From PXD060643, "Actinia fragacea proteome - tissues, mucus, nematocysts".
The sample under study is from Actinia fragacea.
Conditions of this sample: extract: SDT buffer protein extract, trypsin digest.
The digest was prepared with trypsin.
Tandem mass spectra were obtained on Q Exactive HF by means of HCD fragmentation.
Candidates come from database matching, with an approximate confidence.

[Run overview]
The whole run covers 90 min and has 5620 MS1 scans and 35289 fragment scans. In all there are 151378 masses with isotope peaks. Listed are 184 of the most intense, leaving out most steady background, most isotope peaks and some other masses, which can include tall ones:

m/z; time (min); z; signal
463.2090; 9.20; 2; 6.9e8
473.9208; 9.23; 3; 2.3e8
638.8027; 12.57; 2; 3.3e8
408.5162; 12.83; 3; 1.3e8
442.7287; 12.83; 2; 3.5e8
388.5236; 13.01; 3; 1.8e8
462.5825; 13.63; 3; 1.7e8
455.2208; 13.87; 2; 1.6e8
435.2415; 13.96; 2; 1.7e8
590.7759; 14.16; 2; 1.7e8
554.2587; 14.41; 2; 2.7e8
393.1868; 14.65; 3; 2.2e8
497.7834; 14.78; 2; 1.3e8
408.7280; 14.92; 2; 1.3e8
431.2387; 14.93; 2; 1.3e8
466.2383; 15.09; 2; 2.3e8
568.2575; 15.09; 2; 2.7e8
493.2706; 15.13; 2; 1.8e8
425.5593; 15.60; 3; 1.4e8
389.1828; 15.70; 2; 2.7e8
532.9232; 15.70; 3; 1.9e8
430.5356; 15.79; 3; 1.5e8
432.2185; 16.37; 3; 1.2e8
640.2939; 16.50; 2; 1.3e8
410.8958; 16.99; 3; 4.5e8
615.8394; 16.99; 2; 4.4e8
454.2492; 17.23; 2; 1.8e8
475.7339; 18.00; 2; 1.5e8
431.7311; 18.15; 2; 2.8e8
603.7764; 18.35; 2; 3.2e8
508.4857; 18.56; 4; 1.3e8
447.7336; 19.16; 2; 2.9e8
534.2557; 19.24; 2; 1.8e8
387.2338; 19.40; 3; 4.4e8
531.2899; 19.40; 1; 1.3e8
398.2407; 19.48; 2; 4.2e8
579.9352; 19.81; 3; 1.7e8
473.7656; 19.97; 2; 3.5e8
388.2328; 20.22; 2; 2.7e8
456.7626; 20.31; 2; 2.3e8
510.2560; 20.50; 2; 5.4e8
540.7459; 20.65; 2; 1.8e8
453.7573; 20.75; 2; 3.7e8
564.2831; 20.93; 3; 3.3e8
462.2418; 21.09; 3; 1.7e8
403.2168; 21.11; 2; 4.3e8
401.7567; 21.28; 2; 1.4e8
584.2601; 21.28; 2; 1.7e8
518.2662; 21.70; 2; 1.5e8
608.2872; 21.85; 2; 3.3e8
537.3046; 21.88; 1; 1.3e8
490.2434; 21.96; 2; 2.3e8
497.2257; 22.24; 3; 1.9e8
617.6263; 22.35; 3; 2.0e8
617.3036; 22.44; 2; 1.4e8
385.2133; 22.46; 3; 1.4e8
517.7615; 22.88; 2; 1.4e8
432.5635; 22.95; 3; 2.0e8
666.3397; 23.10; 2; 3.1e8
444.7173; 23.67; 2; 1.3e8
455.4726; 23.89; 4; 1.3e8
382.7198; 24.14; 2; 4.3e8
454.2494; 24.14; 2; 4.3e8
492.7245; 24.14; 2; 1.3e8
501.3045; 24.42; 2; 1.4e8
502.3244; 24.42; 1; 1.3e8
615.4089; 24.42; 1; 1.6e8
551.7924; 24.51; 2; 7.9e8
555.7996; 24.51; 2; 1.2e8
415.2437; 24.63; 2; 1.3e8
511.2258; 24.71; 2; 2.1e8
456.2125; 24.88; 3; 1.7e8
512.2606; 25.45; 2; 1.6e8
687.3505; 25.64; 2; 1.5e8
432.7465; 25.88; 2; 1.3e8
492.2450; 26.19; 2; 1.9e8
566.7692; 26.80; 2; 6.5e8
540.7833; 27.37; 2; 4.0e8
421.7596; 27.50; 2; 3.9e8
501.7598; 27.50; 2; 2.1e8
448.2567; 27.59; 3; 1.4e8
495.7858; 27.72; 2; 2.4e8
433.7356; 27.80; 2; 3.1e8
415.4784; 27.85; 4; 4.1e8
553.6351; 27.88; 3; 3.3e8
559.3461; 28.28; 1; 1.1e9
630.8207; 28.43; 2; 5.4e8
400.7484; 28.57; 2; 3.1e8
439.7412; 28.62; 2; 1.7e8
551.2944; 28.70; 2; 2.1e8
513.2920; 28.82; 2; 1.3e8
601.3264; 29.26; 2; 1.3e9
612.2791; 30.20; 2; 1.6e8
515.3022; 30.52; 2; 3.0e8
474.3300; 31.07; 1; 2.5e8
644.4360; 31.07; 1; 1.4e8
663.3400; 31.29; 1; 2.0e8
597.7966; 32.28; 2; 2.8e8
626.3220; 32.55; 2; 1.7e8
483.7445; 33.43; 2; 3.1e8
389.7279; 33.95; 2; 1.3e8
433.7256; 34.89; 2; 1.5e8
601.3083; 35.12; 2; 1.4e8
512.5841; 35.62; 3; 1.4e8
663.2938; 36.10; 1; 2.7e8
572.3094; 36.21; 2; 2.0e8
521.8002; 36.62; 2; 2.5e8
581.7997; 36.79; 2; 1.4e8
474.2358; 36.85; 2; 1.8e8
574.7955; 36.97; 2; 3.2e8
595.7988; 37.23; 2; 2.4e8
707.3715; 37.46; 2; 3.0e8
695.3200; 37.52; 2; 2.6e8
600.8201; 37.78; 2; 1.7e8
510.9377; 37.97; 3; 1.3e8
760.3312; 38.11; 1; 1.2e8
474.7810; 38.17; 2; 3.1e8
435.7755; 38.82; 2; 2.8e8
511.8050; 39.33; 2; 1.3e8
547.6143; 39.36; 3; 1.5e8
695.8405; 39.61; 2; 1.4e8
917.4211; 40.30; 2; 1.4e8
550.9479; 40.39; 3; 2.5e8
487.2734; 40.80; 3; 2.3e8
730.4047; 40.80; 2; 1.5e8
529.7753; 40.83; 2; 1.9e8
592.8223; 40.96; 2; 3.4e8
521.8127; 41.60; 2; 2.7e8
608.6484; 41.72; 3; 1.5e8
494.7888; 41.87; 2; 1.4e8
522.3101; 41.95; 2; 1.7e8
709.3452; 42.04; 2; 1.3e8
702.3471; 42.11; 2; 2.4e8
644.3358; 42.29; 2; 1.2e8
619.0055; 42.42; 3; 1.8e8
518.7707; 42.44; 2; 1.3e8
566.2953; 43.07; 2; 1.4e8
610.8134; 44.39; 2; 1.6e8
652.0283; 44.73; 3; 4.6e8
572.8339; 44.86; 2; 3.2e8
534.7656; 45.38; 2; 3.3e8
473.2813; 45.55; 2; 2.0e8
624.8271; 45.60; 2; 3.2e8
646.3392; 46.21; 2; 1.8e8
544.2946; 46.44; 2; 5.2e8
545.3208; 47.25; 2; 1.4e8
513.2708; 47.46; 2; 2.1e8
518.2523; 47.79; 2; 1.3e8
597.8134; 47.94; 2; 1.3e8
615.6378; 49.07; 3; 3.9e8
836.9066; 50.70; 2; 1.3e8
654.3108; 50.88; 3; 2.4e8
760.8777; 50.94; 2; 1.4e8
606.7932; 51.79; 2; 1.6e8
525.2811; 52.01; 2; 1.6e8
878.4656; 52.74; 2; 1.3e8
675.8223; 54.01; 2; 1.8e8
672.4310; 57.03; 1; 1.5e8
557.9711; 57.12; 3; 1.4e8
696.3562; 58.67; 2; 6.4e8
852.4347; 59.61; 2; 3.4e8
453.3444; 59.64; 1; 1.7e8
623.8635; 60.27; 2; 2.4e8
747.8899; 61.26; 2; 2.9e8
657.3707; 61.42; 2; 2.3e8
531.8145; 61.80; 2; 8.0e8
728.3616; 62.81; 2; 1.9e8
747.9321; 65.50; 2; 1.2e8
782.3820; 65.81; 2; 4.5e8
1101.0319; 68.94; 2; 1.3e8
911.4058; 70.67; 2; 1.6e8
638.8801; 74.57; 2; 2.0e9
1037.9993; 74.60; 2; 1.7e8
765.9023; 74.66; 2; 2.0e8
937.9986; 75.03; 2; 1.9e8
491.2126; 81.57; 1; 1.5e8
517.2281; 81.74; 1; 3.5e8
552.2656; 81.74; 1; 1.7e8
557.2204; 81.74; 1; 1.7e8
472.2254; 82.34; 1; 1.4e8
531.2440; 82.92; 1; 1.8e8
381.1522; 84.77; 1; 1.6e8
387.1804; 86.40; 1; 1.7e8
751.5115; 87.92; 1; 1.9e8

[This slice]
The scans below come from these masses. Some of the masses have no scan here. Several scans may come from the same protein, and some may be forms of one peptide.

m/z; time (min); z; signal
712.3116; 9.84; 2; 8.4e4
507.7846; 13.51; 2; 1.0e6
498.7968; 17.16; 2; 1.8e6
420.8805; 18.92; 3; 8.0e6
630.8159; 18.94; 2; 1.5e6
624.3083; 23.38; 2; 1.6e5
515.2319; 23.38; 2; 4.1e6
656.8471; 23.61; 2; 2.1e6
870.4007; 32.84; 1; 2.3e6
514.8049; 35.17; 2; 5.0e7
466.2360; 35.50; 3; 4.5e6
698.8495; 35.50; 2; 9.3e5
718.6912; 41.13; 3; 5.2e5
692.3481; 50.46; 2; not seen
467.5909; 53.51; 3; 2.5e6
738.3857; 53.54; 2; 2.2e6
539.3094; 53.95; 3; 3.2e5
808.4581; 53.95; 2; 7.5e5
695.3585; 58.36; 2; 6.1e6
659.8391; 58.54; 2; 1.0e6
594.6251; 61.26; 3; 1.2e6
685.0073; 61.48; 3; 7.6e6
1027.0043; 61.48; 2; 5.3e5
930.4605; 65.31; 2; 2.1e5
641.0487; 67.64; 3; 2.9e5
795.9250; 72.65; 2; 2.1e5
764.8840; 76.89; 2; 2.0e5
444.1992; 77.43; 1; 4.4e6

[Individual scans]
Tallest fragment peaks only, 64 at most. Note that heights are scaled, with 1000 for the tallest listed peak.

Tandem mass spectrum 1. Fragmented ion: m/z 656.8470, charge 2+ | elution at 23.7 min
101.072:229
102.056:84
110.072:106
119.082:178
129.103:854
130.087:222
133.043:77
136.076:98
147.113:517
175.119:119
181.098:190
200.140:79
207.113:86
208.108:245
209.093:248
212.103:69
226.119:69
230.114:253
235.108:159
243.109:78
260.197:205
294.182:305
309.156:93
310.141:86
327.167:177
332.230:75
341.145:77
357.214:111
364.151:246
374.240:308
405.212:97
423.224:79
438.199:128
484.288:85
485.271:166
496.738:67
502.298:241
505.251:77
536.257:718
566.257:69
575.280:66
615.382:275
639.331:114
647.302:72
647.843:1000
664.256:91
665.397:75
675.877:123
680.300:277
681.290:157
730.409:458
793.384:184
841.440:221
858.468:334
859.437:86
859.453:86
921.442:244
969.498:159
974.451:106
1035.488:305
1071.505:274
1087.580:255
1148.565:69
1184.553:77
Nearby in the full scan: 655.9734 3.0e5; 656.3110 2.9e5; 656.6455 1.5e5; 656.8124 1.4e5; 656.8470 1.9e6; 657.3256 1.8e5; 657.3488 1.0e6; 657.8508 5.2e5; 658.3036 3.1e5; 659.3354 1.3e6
Candidate: QPTQQDIQNLK
Probability: 99%
Protein: Toll-interacting protein-like (LOC116294132, A0A6P8HR13, Actinia tenebrosa)
Interpreted peaks: 147.113 -> y1 | 260.197 -> y2 | 374.240 -> y3 | 502.298 -> y4 | 615.382 -> y5 | 730.409 -> y6 | 858.468 -> y7 | 1087.580 -> y9 | 226.119 -> b2 | 327.167 -> b3 | 129.103 -> y1-18 | 130.087 -> y1-17 | 357.214 -> y3-17 | 484.288 -> y4-18 | 485.271 -> y4-17 | 841.440 -> y7-17 | 969.498 -> y8-17 | 208.108 -> b2-18 | 209.093 -> b2-17 | 309.156 -> b3-18 | 310.141 -> b3-17 | 438.199 -> b4-17 | 566.257 -> b5-17 | 680.300 -> b6-18 | 681.290 -> b6-17 | 793.384 -> b7-18 | 921.442 -> b8-18 | 1035.488 -> b9-18 | 1148.565 -> b10-18 | 101.072 -> a1 | 647.843 -> precursor-18^2 | 212.103 -> int(TQ-18) | 230.114 -> int(TQ) | 243.109 -> int(QN)

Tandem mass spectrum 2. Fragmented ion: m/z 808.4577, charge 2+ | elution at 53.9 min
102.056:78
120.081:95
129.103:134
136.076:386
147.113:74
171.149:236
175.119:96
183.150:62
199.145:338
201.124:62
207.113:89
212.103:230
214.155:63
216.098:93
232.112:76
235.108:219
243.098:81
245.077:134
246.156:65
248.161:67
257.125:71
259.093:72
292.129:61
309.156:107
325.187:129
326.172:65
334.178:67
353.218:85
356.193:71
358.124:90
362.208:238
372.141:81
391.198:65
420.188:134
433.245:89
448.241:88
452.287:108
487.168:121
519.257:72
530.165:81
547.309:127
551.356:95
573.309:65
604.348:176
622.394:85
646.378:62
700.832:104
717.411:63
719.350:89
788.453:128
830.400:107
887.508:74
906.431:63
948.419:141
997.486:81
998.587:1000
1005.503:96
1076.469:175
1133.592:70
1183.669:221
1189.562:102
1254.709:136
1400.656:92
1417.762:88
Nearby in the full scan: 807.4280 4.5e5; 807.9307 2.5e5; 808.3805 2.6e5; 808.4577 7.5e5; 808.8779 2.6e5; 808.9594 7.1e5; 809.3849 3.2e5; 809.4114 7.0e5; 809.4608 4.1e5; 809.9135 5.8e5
Candidate: VVYAGQPIAAVVAETK
Probability: 99%
Protein: Xanthine dehydrogenase/oxidase-like isoform X1 (LOC116306789, A0A6P8IZV5, Actinia tenebrosa)
Interpreted peaks: 147.113 -> y1 | 248.161 -> y2 | 448.241 -> y4 | 547.309 -> y5 | 646.378 -> y6 | 717.411 -> y7 | 788.453 -> y8 | 998.587 -> y10 | 1183.669 -> y12 | 1254.709 -> y13 | 1417.762 -> y14 | 199.145 -> b2 | 362.208 -> b3 | 433.245 -> b4 | 129.103 -> y1-18 | 171.149 -> a2 | 207.113 -> int(YA-28) | 235.108 -> int(YA) | 257.125 -> int(AGQ) | 292.129 -> int(YAG) | 334.178 -> int(VYA) | 353.218 -> int(PIAA) | 391.198 -> int(VYAG) | 420.188 -> int(YAGQ) | 452.287 -> int(PIAAV) | 551.356 -> int(PIAAVV) | 102.056 -> imm E | 136.076 -> imm Y

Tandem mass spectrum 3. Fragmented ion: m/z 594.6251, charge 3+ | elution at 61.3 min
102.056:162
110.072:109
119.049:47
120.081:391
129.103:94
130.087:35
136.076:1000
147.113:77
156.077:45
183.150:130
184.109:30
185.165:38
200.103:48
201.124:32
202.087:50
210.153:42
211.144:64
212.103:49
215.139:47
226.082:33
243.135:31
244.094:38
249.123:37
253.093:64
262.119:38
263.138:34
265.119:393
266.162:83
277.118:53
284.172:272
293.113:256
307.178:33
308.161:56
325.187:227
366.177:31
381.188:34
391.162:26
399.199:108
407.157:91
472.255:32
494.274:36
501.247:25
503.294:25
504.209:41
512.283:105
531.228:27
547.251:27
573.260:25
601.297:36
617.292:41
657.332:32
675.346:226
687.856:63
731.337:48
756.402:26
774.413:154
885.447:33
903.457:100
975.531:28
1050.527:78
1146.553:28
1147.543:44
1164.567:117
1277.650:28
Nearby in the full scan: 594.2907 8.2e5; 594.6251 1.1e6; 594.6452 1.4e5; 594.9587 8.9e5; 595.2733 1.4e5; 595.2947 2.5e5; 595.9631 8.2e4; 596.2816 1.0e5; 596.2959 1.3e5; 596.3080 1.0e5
Candidate: YENPLNFEVYIN(deam)HK via the M+1 peak
Probability: 90%
Protein: Amine oxidase (LOC116308551, A0A6P8J5B0, Actinia tenebrosa)
Interpreted peaks: 147.113 -> y1 | 284.172 -> y2 | 399.199 -> y3 | 200.103 -> y3^2 | 512.283 -> y4 | 675.346 -> y5 | 774.413 -> y6 | 903.457 -> y7 | 1050.527 -> y8 | 1164.567 -> y9 | 1277.650 -> y10 | 687.856 -> y11^2 | 293.113 -> b2 | 407.157 -> b3 | 504.209 -> b4 | 617.292 -> b5 | 731.337 -> b6 | 129.103 -> y1-18 | 130.087 -> y1-17 | 266.162 -> y2-18 | 381.188 -> y3-18 | 494.274 -> y4-18 | 885.447 -> y7-18 | 1146.553 -> y9-18 | 1147.543 -> y9-17 | 265.119 -> a2 | 183.150 -> int(PL-28) | 184.109 -> int(NP-28) | 211.144 -> int(PL) | 212.103 -> int(NP) | 226.082 -> int(EN-18) | 244.094 -> int(EN) | 249.123 -> int(FE-28) | 253.093 -> int(N(deam)H) | 262.119 -> int(NF) | 263.138 -> int(VY) | 277.118 -> int(FE) | 325.187 -> int(NPL) | 366.177 -> int(IN(deam)H) | 391.162 -> int(NFE) | 472.255 -> int(PLNF) | 601.297 -> int(PLNFE) | 102.056 -> imm E | 110.072 -> imm H | 120.081 -> imm F | 136.076 -> imm Y

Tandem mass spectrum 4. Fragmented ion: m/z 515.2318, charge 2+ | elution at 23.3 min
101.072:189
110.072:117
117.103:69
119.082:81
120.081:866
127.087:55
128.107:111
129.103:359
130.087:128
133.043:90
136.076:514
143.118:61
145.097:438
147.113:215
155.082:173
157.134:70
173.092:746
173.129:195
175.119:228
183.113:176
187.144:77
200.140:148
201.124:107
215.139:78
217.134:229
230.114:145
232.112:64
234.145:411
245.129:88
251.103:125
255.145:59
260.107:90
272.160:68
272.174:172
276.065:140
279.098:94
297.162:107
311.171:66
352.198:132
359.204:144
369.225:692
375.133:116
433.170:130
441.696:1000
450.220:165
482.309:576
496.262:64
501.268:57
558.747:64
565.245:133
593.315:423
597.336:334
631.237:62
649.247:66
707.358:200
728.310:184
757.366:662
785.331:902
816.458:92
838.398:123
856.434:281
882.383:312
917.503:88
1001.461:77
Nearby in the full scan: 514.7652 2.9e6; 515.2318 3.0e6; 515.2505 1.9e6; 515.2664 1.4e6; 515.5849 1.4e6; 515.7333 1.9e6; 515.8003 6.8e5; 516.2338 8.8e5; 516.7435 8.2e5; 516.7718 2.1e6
Candidate: FPGYDSESK
Probability: 99%
Protein: Large ribosomal subunit protein uL18 (LOC116297726, A0A6P8I247, Actinia tenebrosa)
Interpreted peaks: 147.113 -> y1 | 234.145 -> y2 | 450.220 -> y4 | 565.245 -> y5 | 728.310 -> y6 | 785.331 -> y7 | 882.383 -> y8 | 441.696 -> y8^2 | 245.129 -> b2 | 129.103 -> y1-18 | 130.087 -> y1-17 | 217.134 -> a2 | 433.170 -> int(PGYD) | 649.247 -> int(PGYDSE) | 120.081 -> imm F | 136.076 -> imm Y
Probable second peptide in the scan: TAVC(cam)DIPPR/2 at m/z 514.76, with 173.092 -> b2 | 175.119 -> y1 | 272.160 -> b3 | 272.174 -> y2 | 369.225 -> y3 | 482.309 -> y4 | 597.336 -> y5 | 757.366 -> y6 | 856.434 -> y7

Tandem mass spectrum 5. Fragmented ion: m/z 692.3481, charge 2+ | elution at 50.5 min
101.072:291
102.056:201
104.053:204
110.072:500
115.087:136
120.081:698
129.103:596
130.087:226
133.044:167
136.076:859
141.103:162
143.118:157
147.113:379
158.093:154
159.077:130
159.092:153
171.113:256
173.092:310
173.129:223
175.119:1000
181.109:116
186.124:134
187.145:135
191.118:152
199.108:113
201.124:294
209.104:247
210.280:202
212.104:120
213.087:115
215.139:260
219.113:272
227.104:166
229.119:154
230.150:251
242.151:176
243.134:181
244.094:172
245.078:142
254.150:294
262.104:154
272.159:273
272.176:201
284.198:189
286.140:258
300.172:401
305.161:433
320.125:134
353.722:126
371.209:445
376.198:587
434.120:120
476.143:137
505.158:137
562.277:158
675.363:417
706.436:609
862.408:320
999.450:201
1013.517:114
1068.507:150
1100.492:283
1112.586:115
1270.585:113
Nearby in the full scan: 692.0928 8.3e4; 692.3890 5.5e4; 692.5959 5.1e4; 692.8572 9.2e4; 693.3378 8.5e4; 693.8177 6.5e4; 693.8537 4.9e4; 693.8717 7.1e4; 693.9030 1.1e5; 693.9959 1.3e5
Candidate: LGITADSVEGMYK
Probability: 90%
Protein: Large ribosomal subunit protein uL18 (LOC116297726, A0A6P8I247, Actinia tenebrosa)
Interpreted peaks: 147.113 -> y1 | 999.450 -> y9 | 1100.492 -> y10 | 171.113 -> b2 | 284.198 -> b3 | 129.103 -> y1-18 | 130.087 -> y1-17 | 143.118 -> a2 | 102.056 -> imm E | 104.053 -> imm M | 136.076 -> imm Y

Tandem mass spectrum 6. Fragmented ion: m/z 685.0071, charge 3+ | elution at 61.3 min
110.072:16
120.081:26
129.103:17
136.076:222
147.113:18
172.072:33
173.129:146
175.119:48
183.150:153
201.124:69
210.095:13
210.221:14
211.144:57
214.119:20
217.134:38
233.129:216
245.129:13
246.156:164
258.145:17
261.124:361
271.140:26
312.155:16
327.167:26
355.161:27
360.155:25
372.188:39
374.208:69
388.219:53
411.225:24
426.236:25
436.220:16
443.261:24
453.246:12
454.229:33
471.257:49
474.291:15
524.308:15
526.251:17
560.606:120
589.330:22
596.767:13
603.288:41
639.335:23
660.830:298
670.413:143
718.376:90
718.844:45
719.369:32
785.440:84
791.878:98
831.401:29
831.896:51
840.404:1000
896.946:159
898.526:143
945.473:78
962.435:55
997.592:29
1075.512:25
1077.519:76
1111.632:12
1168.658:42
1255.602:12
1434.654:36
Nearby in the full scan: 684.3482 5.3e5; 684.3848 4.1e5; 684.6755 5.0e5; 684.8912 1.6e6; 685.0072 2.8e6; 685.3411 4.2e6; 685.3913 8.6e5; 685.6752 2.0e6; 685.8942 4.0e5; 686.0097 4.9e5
Candidate: YPIPFDSRPFDETIEAR
Probability: 99%
Protein: Amine oxidase (LOC116308551, A0A6P8J5B0, Actinia tenebrosa)
Interpreted peaks: 175.119 -> y1 | 246.156 -> y2 | 589.330 -> y5 | 718.376 -> y6 | 1077.519 -> y9 | 660.830 -> y11^2 | 791.878 -> y13^2 | 840.404 -> y14^2 | 560.606 -> y14^3 | 896.946 -> y15^2 | 945.473 -> y16^2 | 261.124 -> b2 | 374.208 -> b3 | 471.257 -> b4 | 831.896 -> y14-17^2 | 453.246 -> b4-18 | 831.401 -> b14-17^2 | 233.129 -> a2 | 183.150 -> int(PI-28) | 211.144 -> int(PI) | 217.134 -> int(PF-28) | 245.129 -> int(PF) | 360.155 -> int(PFD) | 603.288 -> int(PFDSR) | 120.081 -> imm F | 136.076 -> imm Y

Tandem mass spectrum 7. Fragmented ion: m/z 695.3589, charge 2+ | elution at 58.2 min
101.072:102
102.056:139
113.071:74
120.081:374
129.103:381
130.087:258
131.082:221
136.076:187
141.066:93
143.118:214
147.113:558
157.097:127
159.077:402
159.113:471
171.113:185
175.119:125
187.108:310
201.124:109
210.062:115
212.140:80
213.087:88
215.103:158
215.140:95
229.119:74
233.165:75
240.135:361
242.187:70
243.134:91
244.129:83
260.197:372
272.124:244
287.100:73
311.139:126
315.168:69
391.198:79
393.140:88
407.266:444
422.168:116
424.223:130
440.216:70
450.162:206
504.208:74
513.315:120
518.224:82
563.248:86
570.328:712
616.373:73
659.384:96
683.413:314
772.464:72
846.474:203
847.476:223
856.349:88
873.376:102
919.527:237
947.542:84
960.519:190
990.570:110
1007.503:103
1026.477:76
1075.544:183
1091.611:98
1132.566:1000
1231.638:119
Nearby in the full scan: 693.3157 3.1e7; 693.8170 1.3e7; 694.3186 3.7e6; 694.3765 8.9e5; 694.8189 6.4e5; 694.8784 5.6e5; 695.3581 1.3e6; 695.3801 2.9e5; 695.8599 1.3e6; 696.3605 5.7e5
Candidate: ASVGDNYIYFIK
Probability: 99%
Protein: Amine oxidase (LOC116308551, A0A6P8J5B0, Actinia tenebrosa)
Interpreted peaks: 147.113 -> y1 | 260.197 -> y2 | 407.266 -> y3 | 570.328 -> y4 | 683.413 -> y5 | 846.474 -> y6 | 960.519 -> y7 | 1075.544 -> y8 | 1132.566 -> y9 | 1231.638 -> y10 | 159.077 -> b2 | 315.168 -> b4 | 129.103 -> y1-18 | 130.087 -> y1-17 | 242.187 -> y2-18 | 141.066 -> b2-18 | 240.135 -> b3-18 | 131.082 -> a2 | 157.097 -> int(VG) | 159.113 -> int(SV-28) | 187.108 -> int(SV) | 244.129 -> int(SVG) | 272.124 -> int(VGD) | 287.100 -> int(GDN) | 311.139 -> int(YF) | 391.198 -> int(NYI) | 393.140 -> int(DNY) | 424.223 -> int(IYF) | 440.216 -> int(YIY) | 450.162 -> int(GDNY) | 120.081 -> imm F | 136.076 -> imm Y

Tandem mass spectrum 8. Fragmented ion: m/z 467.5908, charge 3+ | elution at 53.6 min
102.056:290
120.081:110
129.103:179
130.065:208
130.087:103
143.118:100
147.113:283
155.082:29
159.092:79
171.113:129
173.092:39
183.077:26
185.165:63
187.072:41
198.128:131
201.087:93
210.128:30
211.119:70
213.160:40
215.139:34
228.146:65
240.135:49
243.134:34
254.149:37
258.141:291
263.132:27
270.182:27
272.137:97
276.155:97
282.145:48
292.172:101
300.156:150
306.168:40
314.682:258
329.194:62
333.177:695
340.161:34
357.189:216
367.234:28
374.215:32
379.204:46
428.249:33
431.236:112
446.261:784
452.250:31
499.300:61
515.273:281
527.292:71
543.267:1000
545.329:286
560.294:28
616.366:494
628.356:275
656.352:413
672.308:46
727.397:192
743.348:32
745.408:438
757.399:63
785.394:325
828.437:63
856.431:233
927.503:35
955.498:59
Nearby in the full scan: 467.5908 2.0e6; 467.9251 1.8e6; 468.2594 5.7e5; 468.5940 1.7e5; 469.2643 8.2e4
Candidate: IDKALDEAVN(deam)IAK
Probability: 80%
Alternatives: anything else (20%)
Protein: Uncharacterized protein LOC116301855 (LOC116301855, A0A6P8IJF6, Actinia tenebrosa), if the peptide is right
Interpreted peaks: 147.113 -> y1 | 446.261 -> y4 | 545.329 -> y5 | 616.366 -> y6 | 745.408 -> y7 | 428.249 -> b4 | 656.352 -> b6 | 785.394 -> b7 | 856.431 -> b8 | 955.498 -> b9 | 129.103 -> y1-18 | 130.087 -> y1-17 | 727.397 -> y7-18 | 300.156 -> int(ALD) | 102.056 -> imm E

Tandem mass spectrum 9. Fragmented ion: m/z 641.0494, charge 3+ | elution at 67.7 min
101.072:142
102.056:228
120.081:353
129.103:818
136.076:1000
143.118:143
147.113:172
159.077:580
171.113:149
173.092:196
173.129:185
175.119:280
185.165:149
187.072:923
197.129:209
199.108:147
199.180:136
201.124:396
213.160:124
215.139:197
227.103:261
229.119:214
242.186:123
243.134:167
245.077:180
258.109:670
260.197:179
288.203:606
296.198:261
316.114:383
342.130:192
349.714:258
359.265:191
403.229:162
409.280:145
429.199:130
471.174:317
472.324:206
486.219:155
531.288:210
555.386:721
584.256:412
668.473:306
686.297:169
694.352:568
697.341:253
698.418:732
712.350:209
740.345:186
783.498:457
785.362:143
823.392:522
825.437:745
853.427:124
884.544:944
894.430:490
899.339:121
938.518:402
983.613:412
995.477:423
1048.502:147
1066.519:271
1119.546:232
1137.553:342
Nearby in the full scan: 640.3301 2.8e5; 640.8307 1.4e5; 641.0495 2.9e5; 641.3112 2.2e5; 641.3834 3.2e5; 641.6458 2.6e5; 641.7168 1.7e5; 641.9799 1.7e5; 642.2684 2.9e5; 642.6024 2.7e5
Candidate: IKPEDEIIVTDLPVVLK
Probability: 99%
Protein: Neprilysin-like isoform X1 (LOC116298291, A0A6P8IC74, Actinia tenebrosa)
Interpreted peaks: 147.113 -> y1 | 260.197 -> y2 | 359.265 -> y3 | 555.386 -> y5 | 668.473 -> y6 | 783.498 -> y7 | 884.544 -> y8 | 983.613 -> y9 | 242.186 -> b2 | 712.350 -> b6 | 825.437 -> b7 | 938.518 -> b8 | 129.103 -> y1-18 | 296.198 -> int(PVV) | 342.130 -> int(PED) | 409.280 -> int(LPVV) | 471.174 -> int(PEDE) | 584.256 -> int(PEDEI) | 697.341 -> int(PEDEII) | 102.056 -> imm E

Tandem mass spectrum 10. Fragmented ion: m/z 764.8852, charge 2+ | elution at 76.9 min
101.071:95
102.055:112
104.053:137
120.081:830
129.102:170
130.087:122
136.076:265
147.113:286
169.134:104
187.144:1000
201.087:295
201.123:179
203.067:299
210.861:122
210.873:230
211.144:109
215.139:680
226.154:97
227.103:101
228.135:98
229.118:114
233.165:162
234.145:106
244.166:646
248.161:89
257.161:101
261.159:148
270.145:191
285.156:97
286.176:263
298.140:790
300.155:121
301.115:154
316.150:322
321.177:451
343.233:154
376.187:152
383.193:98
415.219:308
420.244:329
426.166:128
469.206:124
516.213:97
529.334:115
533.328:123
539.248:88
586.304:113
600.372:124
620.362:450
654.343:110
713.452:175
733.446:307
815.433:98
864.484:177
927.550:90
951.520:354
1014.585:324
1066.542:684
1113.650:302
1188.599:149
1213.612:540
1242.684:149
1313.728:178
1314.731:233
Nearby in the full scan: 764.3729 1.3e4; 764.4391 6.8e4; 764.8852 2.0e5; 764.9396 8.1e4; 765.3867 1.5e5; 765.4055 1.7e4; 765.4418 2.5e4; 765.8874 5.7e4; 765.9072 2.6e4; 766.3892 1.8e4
Candidate: DSLFDSMLSIVSSK
Probability: 99%
Protein: Neprilysin-like isoform X1 (LOC116298291, A0A6P8IC74, Actinia tenebrosa)
Interpreted peaks: 147.113 -> y1 | 234.145 -> y2 | 321.177 -> y3 | 420.244 -> y4 | 533.328 -> y5 | 620.362 -> y6 | 733.446 -> y7 | 864.484 -> y8 | 951.520 -> y9 | 1066.542 -> y10 | 1213.612 -> y11 | 203.067 -> b2 | 316.150 -> b3 | 129.102 -> y1-18 | 130.087 -> y1-17 | 298.140 -> b3-18 | 201.123 -> int(SL) | 233.165 -> int(LF-28) | 261.159 -> int(LF) | 376.187 -> int(LFD) | 104.053 -> imm M | 120.081 -> imm F

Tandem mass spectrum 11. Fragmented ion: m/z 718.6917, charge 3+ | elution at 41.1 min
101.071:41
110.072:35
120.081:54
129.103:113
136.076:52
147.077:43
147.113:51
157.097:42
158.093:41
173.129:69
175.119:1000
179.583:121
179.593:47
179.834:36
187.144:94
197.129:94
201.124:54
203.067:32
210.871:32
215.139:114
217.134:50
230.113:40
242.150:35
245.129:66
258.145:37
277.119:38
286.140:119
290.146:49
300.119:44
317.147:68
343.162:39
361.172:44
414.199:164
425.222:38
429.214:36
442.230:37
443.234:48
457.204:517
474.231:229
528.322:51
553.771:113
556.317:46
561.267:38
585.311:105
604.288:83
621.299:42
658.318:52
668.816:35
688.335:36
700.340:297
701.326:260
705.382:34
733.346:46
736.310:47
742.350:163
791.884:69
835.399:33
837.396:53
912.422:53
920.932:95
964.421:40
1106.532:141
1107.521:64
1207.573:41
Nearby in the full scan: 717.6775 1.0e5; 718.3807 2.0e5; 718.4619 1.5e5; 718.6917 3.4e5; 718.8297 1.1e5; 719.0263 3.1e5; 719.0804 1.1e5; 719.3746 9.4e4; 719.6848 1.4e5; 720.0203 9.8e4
Candidate: ITVGNSVFETPTAHN(deam)GAANPR
Probability: 98%
Protein: Toll-interacting protein-like (LOC116294132, A0A6P8HR13, Actinia tenebrosa)
Interpreted peaks: 175.119 -> y1 | 585.311 -> y6 | 700.340 -> y7 | 837.396 -> y8 | 1106.532 -> y11 | 553.771 -> y11^2 | 1207.573 -> y12 | 604.288 -> y12^2 | 668.816 -> y13^2 | 742.350 -> y14^2 | 791.884 -> y15^2 | 835.399 -> y16^2 | 920.932 -> y18^2 | 215.139 -> b2 | 158.093 -> y1-17 | 733.346 -> y14-18^2 | 912.422 -> y18-17^2 | 197.129 -> b2-18 | 187.144 -> a2 | 129.103 -> int(VG-28) | 157.097 -> int(VG) | 173.129 -> int(TV-28) | 201.124 -> int(TV) | 258.145 -> int(TVG) | 277.119 -> int(FE) | 110.072 -> imm H | 120.081 -> imm F

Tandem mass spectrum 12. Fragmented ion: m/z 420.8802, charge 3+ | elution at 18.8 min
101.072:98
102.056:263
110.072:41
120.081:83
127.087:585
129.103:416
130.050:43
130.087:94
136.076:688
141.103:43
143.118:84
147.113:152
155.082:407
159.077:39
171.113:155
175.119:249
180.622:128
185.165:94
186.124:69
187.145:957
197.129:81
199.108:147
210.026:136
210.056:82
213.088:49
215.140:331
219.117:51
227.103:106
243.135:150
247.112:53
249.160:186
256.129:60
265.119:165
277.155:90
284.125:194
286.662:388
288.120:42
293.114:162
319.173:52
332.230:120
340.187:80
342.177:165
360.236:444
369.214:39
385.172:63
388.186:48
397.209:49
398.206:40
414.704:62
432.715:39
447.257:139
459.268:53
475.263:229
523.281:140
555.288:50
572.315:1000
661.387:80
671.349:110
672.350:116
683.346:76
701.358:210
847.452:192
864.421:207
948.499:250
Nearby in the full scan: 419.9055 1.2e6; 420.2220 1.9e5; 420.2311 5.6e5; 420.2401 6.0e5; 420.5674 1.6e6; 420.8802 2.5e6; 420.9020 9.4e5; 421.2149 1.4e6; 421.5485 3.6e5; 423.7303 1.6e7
Candidate: GPELYEPDGKR
Probability: 99%
Protein: Amine oxidase (LOC116308551, A0A6P8J5B0, Actinia tenebrosa)
Interpreted peaks: 175.119 -> y1 | 360.236 -> y3 | 180.622 -> y3^2 | 475.263 -> y4 | 572.315 -> y5 | 286.662 -> y5^2 | 701.358 -> y6 | 864.421 -> y7 | 432.715 -> y7^2 | 155.082 -> b2 | 284.125 -> b3 | 397.209 -> b4 | 555.288 -> y5-17 | 683.346 -> y6-18 | 342.177 -> y6-18^2 | 127.087 -> a2 | 256.129 -> a3 | 369.214 -> a4 | 186.124 -> int(GK) | 199.108 -> int(PE-28) | 213.088 -> int(PD) | 215.140 -> int(EL-28) | 227.103 -> int(PE) | 243.135 -> int(EL) | 249.160 -> int(LY-28) | 265.119 -> int(YE-28) | 277.155 -> int(LY) | 293.114 -> int(YE) | 340.187 -> int(PEL) | 398.206 -> int(PDGK) | 102.056 -> imm E | 136.076 -> imm Y

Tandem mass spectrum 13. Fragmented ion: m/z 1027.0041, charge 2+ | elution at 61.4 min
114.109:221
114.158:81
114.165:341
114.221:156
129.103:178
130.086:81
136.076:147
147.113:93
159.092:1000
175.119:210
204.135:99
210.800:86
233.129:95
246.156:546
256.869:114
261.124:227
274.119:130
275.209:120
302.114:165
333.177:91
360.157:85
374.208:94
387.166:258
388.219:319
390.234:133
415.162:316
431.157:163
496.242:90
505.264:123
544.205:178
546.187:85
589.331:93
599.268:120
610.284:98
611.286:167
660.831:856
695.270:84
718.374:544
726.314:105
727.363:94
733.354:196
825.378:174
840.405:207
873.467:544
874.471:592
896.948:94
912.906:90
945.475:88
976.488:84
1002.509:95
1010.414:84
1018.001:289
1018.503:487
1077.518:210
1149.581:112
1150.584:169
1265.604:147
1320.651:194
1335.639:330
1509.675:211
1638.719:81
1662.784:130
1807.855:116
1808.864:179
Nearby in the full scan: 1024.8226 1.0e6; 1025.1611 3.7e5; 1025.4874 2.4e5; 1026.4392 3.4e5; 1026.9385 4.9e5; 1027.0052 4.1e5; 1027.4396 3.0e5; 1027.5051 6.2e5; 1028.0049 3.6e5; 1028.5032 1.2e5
The same neutral mass as scan 6, at another charge and at about the same time. Shared peaks include scan 6's y2, y5, y6, y9, y11^2, y14^2, y15^2 and y16^2.
Candidate: YPIPFDSRPFDETIEAR
Probability: 99%
Protein: Amine oxidase (LOC116308551, A0A6P8J5B0, Actinia tenebrosa)
Interpreted peaks: 175.119 -> y1 | 246.156 -> y2 | 589.331 -> y5 | 718.374 -> y6 | 1077.518 -> y9 | 1320.651 -> y11 | 660.831 -> y11^2 | 840.405 -> y14^2 | 896.948 -> y15^2 | 945.475 -> y16^2 | 261.124 -> b2 | 374.208 -> b3 | 733.354 -> b6 | 976.488 -> b8 | 1335.639 -> b11 | 1807.855 -> b15 | 1662.784 -> y14-17 | 233.129 -> a2 | 1018.001 -> precursor-18^2 | 360.157 -> int(PFD) | 136.076 -> imm Y | 1018.503 -> precursor-18^2 13C | 1808.864 -> b15 13C

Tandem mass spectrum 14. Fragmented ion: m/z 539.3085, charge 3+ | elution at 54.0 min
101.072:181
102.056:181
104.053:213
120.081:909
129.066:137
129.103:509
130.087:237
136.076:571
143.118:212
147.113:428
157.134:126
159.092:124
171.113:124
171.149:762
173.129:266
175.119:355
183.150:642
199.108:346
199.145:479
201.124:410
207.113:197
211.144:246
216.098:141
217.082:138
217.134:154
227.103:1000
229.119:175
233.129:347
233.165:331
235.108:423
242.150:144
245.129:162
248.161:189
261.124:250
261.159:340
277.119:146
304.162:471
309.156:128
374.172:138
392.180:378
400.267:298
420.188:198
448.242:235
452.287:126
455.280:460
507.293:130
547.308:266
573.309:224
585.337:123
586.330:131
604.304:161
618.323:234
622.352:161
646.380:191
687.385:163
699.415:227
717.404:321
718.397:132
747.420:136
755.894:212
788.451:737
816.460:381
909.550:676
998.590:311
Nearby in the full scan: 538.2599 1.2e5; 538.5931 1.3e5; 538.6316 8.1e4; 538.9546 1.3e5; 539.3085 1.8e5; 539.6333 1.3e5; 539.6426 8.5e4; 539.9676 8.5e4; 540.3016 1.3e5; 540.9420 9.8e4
Same neutral mass as scan 2, at another charge and at about the same time. The peaks in common include that scan's b2, y1, y2, y4, y5, y6, y8 and y10.
Candidate: VVYAGQPIAAVVAETK
Probability: 99%
Protein: Xanthine dehydrogenase/oxidase-like isoform X1 (LOC116306789, A0A6P8IZV5, Actinia tenebrosa)
Interpreted peaks: 147.113 -> y1 | 248.161 -> y2 | 448.242 -> y4 | 547.308 -> y5 | 646.380 -> y6 | 788.451 -> y8 | 998.590 -> y10 | 199.145 -> b2 | 618.323 -> b6 | 129.103 -> y1-18 | 130.087 -> y1-17 | 699.415 -> y7-18 | 171.149 -> a2 | 242.150 -> int(AAV) | 420.188 -> int(YAGQ) | 452.287 -> int(PIAAV) | 101.072 -> imm Q | 102.056 -> imm E | 136.076 -> imm Y

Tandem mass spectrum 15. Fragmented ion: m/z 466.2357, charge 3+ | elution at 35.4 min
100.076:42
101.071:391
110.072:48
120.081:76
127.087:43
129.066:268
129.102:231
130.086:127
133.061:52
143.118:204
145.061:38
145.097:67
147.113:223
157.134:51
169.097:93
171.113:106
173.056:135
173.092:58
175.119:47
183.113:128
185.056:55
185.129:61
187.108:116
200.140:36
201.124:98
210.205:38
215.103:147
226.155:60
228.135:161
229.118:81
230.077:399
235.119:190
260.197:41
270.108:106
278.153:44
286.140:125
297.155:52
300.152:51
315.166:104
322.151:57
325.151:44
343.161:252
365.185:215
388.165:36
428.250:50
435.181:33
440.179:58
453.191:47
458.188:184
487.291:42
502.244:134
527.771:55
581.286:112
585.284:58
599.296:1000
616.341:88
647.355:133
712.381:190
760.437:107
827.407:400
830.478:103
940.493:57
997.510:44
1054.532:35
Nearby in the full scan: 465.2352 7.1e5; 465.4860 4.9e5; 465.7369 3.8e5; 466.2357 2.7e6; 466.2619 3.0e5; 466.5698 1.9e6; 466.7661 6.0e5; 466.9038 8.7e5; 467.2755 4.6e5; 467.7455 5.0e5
Candidate: GAVDGGLDIPHSMK
Probability: 99%
Protein: Large ribosomal subunit protein uL18 (LOC116297726, A0A6P8I247, Actinia tenebrosa)
Interpreted peaks: 147.113 -> y1 | 278.153 -> y2 | 365.185 -> y3 | 502.244 -> y4 | 599.296 -> y5 | 300.152 -> y5^2 | 712.381 -> y6 | 827.407 -> y7 | 940.493 -> y8 | 997.510 -> y9 | 1054.532 -> y10 | 527.771 -> y10^2 | 585.284 -> y11^2 | 129.066 -> b2 | 228.135 -> b3 | 343.161 -> b4 | 129.102 -> y1-18 | 130.086 -> y1-17 | 581.286 -> y5-18 | 325.151 -> b4-18 | 101.071 -> a2 | 200.140 -> a3 | 315.166 -> a4 | 143.118 -> int(AV-28) | 145.061 -> int(DG-28) | 171.113 -> int(AV) | 173.056 -> int(DG) | 187.108 -> int(VD-28) | 201.124 -> int(LD-28) | 215.103 -> int(VD) | 229.118 -> int(LD) | 230.077 -> int(DGG) | 235.119 -> int(PH) | 286.140 -> int(AVD) | 322.151 -> int(PHS) | 453.191 -> int(PHSM) | 110.072 -> imm H

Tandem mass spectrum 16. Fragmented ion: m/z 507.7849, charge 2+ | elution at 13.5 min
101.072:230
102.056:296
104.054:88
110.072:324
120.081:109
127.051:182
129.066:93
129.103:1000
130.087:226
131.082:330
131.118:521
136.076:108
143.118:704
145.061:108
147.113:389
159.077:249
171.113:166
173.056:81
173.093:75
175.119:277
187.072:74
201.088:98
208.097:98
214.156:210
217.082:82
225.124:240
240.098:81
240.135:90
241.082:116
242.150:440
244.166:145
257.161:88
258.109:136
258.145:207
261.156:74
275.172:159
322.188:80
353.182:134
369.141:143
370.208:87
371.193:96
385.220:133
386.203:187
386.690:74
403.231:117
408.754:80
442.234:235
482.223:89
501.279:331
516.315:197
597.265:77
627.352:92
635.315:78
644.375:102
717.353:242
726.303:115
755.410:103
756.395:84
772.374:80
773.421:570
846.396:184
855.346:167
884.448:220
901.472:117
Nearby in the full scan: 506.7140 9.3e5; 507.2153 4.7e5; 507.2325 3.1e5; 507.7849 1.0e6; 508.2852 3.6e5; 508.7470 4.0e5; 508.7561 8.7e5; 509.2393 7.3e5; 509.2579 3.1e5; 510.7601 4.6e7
Candidate: LQEQLQQK
Probability: 99%
Protein: GRIP1-associated protein 1-like (LOC116301429, A0A6P8IHP4, Actinia tenebrosa)
Interpreted peaks: 147.113 -> y1 | 275.172 -> y2 | 403.231 -> y3 | 516.315 -> y4 | 644.375 -> y5 | 773.421 -> y6 | 901.472 -> y7 | 242.150 -> b2 | 371.193 -> b3 | 129.103 -> y1-18 | 130.087 -> y1-17 | 257.161 -> y2-18 | 258.145 -> y2-17 | 385.220 -> y3-18 | 386.203 -> y3-17 | 627.352 -> y5-17 | 755.410 -> y6-18 | 756.395 -> y6-17 | 884.448 -> y7-17 | 442.234 -> y7-18^2 | 225.124 -> b2-17 | 353.182 -> b3-18 | 482.223 -> b4-17 | 214.156 -> a2 | 370.208 -> int(QLQ) | 101.072 -> imm Q | 102.056 -> imm E

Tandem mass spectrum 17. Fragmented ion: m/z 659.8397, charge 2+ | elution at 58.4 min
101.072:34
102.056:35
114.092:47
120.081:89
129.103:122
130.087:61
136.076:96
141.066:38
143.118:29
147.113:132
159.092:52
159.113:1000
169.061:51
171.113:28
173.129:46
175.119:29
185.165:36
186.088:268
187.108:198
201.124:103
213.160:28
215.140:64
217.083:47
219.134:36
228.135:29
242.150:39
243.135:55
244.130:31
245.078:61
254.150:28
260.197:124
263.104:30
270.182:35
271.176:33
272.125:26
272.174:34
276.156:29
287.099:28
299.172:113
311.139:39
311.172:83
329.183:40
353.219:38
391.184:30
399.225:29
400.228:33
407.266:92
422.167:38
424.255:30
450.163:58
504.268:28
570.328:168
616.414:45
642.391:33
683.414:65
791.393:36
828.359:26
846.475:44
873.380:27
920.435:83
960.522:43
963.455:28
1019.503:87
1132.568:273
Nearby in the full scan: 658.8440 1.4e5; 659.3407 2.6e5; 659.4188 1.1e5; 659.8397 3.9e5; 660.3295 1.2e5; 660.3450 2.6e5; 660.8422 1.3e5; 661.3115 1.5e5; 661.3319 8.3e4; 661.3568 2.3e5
Relative to scan 7, this peptide measures about 71.04 Da lighter. The peaks in common include that scan's y1, y2, y3, y4, y5, y6, y7 and y9. Shifted by that mass: that scan's b4 to 244.130 (b3 here).
Candidate: SVGDNYIYFIK
Probability: 99%
Protein: Amine oxidase (LOC116308551, A0A6P8J5B0, Actinia tenebrosa)
Interpreted peaks: 147.113 -> y1 | 260.197 -> y2 | 407.266 -> y3 | 570.328 -> y4 | 683.414 -> y5 | 846.475 -> y6 | 960.522 -> y7 | 1132.568 -> y9 | 187.108 -> b2 | 244.130 -> b3 | 129.103 -> y1-18 | 130.087 -> y1-17 | 159.113 -> a2 | 272.125 -> int(VGD) | 287.099 -> int(GDN) | 311.139 -> int(YF) | 450.163 -> int(GDNY) | 120.081 -> imm F | 136.076 -> imm Y

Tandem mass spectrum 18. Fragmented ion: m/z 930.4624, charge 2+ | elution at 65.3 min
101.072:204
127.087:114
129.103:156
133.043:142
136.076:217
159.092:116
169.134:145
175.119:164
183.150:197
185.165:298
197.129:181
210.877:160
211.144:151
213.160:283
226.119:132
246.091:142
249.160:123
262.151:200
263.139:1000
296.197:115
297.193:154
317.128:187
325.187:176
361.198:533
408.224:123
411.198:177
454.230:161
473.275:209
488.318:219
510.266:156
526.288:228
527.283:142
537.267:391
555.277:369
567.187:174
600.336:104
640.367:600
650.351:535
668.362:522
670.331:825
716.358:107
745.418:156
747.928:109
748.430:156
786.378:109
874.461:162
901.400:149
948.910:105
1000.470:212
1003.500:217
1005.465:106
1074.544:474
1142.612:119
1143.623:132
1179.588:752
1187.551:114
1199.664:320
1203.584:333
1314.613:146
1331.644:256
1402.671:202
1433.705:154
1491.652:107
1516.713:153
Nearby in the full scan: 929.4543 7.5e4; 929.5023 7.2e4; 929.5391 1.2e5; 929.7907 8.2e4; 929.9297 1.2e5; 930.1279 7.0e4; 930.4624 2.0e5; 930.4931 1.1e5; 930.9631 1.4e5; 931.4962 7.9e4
Candidate: LVMNAQEAEEAADLISR
Probability: 99%
Protein: GRIP1-associated protein 1-like (LOC116301429, A0A6P8IHP4, Actinia tenebrosa)
Interpreted peaks: 175.119 -> y1 | 262.151 -> y2 | 488.318 -> y4 | 745.418 -> y7 | 874.461 -> y8 | 1003.500 -> y9 | 1074.544 -> y10 | 1203.584 -> y11 | 1331.644 -> y12 | 1402.671 -> y13 | 1516.713 -> y14 | 213.160 -> b2 | 786.378 -> b7 | 1314.613 -> y12-17 | 185.165 -> a2 | 317.128 -> int(MNA) | 101.072 -> imm Q

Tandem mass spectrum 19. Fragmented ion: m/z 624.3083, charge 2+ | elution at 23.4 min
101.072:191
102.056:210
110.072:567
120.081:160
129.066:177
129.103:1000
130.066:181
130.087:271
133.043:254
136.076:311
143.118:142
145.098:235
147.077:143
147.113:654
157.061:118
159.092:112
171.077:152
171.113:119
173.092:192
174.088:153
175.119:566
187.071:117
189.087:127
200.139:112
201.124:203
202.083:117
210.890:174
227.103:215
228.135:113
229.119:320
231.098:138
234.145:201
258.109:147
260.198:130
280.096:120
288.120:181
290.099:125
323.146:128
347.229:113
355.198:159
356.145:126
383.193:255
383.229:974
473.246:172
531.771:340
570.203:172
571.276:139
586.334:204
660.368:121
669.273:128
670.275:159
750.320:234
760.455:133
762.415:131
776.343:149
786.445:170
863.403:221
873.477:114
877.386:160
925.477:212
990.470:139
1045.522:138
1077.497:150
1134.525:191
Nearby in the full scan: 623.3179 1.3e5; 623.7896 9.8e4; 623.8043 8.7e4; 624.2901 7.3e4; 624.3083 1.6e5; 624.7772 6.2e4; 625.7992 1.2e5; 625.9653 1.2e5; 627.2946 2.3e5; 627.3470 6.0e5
Candidate: NSGDSSILSPNR via the M+1 peak
Probability: 85%
Alternatives: anything else (15%)
Protein: GRIP1-associated protein 1-like (LOC116301429, A0A6P8IHP4, Actinia tenebrosa)
Interpreted peaks: 175.119 -> y1 | 473.246 -> y4 | 586.334 -> y5 | 786.445 -> y7 | 873.477 -> y8 | 1045.522 -> y10 | 202.083 -> b2 | 174.088 -> a2

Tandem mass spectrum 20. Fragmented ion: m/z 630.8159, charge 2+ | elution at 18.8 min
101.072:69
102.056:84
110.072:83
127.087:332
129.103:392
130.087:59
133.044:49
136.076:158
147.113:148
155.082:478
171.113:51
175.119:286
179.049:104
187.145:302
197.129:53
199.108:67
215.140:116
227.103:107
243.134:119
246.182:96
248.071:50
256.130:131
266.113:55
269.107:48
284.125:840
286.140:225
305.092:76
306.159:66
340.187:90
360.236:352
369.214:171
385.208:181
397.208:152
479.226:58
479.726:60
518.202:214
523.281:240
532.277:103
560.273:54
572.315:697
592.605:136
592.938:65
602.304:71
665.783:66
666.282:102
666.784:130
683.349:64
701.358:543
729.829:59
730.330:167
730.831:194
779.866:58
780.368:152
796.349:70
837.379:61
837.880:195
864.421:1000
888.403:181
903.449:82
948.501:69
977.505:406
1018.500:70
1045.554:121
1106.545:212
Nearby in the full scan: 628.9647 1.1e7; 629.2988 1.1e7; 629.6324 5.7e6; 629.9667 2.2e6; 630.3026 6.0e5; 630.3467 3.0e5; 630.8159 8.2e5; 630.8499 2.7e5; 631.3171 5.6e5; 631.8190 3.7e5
The same neutral mass as scan 12, at another charge and at about the same time. Recurring here: scan 12's b2, b3, b4, y1, y3, y5, y6 and y7.
Candidate: GPELYEPDGKR
Probability: 99%
Protein: Amine oxidase (LOC116308551, A0A6P8J5B0, Actinia tenebrosa)
Interpreted peaks: 175.119 -> y1 | 360.236 -> y3 | 572.315 -> y5 | 701.358 -> y6 | 864.421 -> y7 | 977.505 -> y8 | 1106.545 -> y9 | 602.304 -> y10^2 | 155.082 -> b2 | 284.125 -> b3 | 397.208 -> b4 | 560.273 -> b5 | 683.349 -> y6-18 | 266.113 -> b3-18 | 127.087 -> a2 | 256.130 -> a3 | 369.214 -> a4 | 532.277 -> a5 | 199.108 -> int(PE-28) | 215.140 -> int(EL-28) | 227.103 -> int(PE) | 243.134 -> int(EL) | 340.187 -> int(PEL) | 102.056 -> imm E | 136.076 -> imm Y

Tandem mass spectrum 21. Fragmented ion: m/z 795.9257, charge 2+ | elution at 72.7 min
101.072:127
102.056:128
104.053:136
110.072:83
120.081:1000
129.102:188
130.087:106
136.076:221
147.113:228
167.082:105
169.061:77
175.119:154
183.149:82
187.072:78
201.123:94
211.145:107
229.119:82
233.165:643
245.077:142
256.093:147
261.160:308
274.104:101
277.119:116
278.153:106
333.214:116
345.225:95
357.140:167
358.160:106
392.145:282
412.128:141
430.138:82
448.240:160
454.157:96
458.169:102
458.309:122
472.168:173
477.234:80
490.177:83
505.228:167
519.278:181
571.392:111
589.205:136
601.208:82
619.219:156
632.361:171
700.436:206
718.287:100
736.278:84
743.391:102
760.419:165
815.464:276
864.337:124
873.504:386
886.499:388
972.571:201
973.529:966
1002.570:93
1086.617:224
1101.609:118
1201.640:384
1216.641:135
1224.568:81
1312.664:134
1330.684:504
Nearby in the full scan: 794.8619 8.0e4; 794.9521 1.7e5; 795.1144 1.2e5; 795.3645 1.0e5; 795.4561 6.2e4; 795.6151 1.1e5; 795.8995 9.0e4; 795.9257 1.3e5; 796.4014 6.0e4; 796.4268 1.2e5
Candidate: IFEDLSADEILAVR
Probability: 99%
Protein: Amine oxidase (LOC116308551, A0A6P8J5B0, Actinia tenebrosa)
Interpreted peaks: 175.119 -> y1 | 345.225 -> y3 | 458.309 -> y4 | 571.392 -> y5 | 700.436 -> y6 | 815.464 -> y7 | 886.499 -> y8 | 973.529 -> y9 | 1086.617 -> y10 | 1201.640 -> y11 | 1330.684 -> y12 | 261.160 -> b2 | 505.228 -> b4 | 1312.664 -> y12-18 | 233.165 -> a2 | 477.234 -> a4 | 187.072 -> int(AD) | 201.123 -> int(LS) | 229.119 -> int(DL) | 245.077 -> int(ED) | 256.093 -> int(SAD-18) | 274.104 -> int(SAD) | 277.119 -> int(FE) | 358.160 -> int(EDL) | 392.145 -> int(FED) | 102.056 -> imm E | 120.081 -> imm F

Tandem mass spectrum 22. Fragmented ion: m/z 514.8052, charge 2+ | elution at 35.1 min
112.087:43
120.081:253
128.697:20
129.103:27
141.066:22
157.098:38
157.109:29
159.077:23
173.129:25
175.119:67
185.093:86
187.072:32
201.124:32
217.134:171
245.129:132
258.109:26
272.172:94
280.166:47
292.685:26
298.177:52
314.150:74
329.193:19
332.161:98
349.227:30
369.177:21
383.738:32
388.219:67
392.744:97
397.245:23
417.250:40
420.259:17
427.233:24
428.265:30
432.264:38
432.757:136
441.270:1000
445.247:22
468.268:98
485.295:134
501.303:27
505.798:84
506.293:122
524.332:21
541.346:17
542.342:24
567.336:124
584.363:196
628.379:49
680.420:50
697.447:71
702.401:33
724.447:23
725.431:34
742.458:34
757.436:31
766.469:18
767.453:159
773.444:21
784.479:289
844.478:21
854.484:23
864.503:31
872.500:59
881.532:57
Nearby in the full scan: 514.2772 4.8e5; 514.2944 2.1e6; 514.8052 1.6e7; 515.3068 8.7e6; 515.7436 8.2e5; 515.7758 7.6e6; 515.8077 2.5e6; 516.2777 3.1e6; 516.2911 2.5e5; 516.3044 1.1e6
Candidate: APYLVGPRR
Probability: 98%
Protein: Uncharacterized protein LOC116301855 (LOC116301855, A0A6P8IJF6, Actinia tenebrosa)
Interpreted peaks: 175.119 -> y1 | 485.295 -> y4 | 584.363 -> y5 | 292.685 -> y5^2 | 697.447 -> y6 | 349.227 -> y6^2 | 332.161 -> b3 | 445.247 -> b4 | 854.484 -> b8 | 157.109 -> y1-18 | 468.268 -> y4-17 | 567.336 -> y5-17 | 680.420 -> y6-17 | 314.150 -> b3-18 | 427.233 -> b4-18 | 417.250 -> a4 | 505.798 -> precursor-18^2 | 506.293 -> precursor-17^2 | 112.087 -> imm R-17

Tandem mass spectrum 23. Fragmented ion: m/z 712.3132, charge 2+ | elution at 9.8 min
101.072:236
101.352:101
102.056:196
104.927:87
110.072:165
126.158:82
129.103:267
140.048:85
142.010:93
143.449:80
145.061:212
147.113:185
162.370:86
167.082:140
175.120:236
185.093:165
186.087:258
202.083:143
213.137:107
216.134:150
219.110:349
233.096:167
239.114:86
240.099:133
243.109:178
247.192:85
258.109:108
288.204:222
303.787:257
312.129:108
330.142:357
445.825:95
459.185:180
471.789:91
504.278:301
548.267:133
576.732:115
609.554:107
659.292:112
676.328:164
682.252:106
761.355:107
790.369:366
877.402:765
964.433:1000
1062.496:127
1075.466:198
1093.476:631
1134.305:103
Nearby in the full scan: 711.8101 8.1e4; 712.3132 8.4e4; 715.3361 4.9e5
Candidate: SGGQESSGNDSELR via the M+1 peak
Probability: 99%
Protein: GRIP1-associated protein 1-like (LOC116301429, A0A6P8IHP4, Actinia tenebrosa)
Interpreted peaks: 175.120 -> y1 | 288.204 -> y2 | 504.278 -> y4 | 790.369 -> y7 | 877.402 -> y8 | 964.433 -> y9 | 1093.476 -> y10 | 145.061 -> b2 | 202.083 -> b3 | 330.142 -> b4 | 459.185 -> b5 | 1075.466 -> y10-18 | 659.292 -> y13-18^2 | 312.129 -> b4-18 | 186.087 -> int(GQ) | 240.099 -> int(QE-18) | 243.109 -> int(GGQ) | 258.109 -> int(QE) | 101.072 -> imm Q | 102.056 -> imm E

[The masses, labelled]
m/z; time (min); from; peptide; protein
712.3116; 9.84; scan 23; SGGQESSGNDSELR via the M+1 peak; GRIP1-associated protein 1-like (A0A6P8IHP4)
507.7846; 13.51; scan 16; LQEQLQQK; GRIP1-associated protein 1-like (A0A6P8IHP4)
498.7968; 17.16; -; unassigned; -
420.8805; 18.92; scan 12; GPELYEPDGKR; Amine oxidase (A0A6P8J5B0)
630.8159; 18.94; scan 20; GPELYEPDGKR; Amine oxidase (A0A6P8J5B0)
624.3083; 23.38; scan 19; NSGDSSILSPNR via the M+1 peak; GRIP1-associated protein 1-like (A0A6P8IHP4)
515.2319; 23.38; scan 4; FPGYDSESK; Large ribosomal subunit protein uL18 (A0A6P8I247)
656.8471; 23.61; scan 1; QPTQQDIQNLK; Toll-interacting protein-like (A0A6P8HR13)
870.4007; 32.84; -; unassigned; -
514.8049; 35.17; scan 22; APYLVGPRR; Uncharacterized protein LOC116301855 (A0A6P8IJF6)
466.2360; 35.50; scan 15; GAVDGGLDIPHSMK; Large ribosomal subunit protein uL18 (A0A6P8I247)
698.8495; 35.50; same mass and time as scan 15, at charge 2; GAVDGGLDIPHSMK; Large ribosomal subunit protein uL18 (A0A6P8I247)
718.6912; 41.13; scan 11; ITVGNSVFETPTAHN(deam)GAANPR; Toll-interacting protein-like (A0A6P8HR13)
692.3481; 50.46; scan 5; LGITADSVEGMYK; Large ribosomal subunit protein uL18 (A0A6P8I247)
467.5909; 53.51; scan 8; IDKALDEAVN(deam)IAK (uncertain); Uncharacterized protein LOC116301855 (A0A6P8IJF6), if the peptide is right
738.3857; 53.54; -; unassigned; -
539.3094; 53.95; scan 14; VVYAGQPIAAVVAETK; Xanthine dehydrogenase/oxidase-like isoform X1 (A0A6P8IZV5)
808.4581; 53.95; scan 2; VVYAGQPIAAVVAETK; Xanthine dehydrogenase/oxidase-like isoform X1 (A0A6P8IZV5)
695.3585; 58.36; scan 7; ASVGDNYIYFIK; Amine oxidase (A0A6P8J5B0)
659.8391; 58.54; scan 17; SVGDNYIYFIK; Amine oxidase (A0A6P8J5B0)
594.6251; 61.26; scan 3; YENPLNFEVYIN(deam)HK via the M+1 peak; Amine oxidase (A0A6P8J5B0)
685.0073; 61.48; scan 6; YPIPFDSRPFDETIEAR; Amine oxidase (A0A6P8J5B0)
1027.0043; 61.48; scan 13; YPIPFDSRPFDETIEAR; Amine oxidase (A0A6P8J5B0)
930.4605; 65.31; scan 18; LVMNAQEAEEAADLISR; GRIP1-associated protein 1-like (A0A6P8IHP4)
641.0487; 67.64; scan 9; IKPEDEIIVTDLPVVLK; Neprilysin-like isoform X1 (A0A6P8IC74)
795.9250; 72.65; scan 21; IFEDLSADEILAVR; Amine oxidase (A0A6P8J5B0)
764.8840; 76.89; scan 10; DSLFDSMLSIVSSK; Neprilysin-like isoform X1 (A0A6P8IC74)
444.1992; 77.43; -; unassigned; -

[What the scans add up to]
- Scans 1 and 11: 2 peptides of Toll-interacting protein-like (LOC116294132, A0A6P8HR13, Actinia tenebrosa). These scans cover residues 93-113 and 238-248 of its 290 residues.
- Scans 3, 6, 7, 12, 13, 17, 20 and 21: 6 peptides of Amine oxidase (LOC116308551, A0A6P8J5B0, Actinia tenebrosa). These scans cover residues 85-98, 115-126, 190-206, 270-283 and 349-359 of its 801 residues.
- Scans 4, 5 and 15: 3 peptides of Large ribosomal subunit protein uL18 (LOC116297726, A0A6P8I247, Actinia tenebrosa). These scans cover residues 165-178, 180-188 and 229-241 of its 297 residues.
- Scans 9 and 10: 2 peptides of Neprilysin-like isoform X1 (LOC116298291, A0A6P8IC74, Actinia tenebrosa). These scans cover residues 370-386 and 535-548 of its 777 residues.
- Scans 16, 18, 19 and 23: 4 peptides of GRIP1-associated protein 1-like (LOC116301429, A0A6P8IHP4, Actinia tenebrosa). These scans cover residues 120-133, 349-356, 492-508 and 795-806 of its 1003 residues.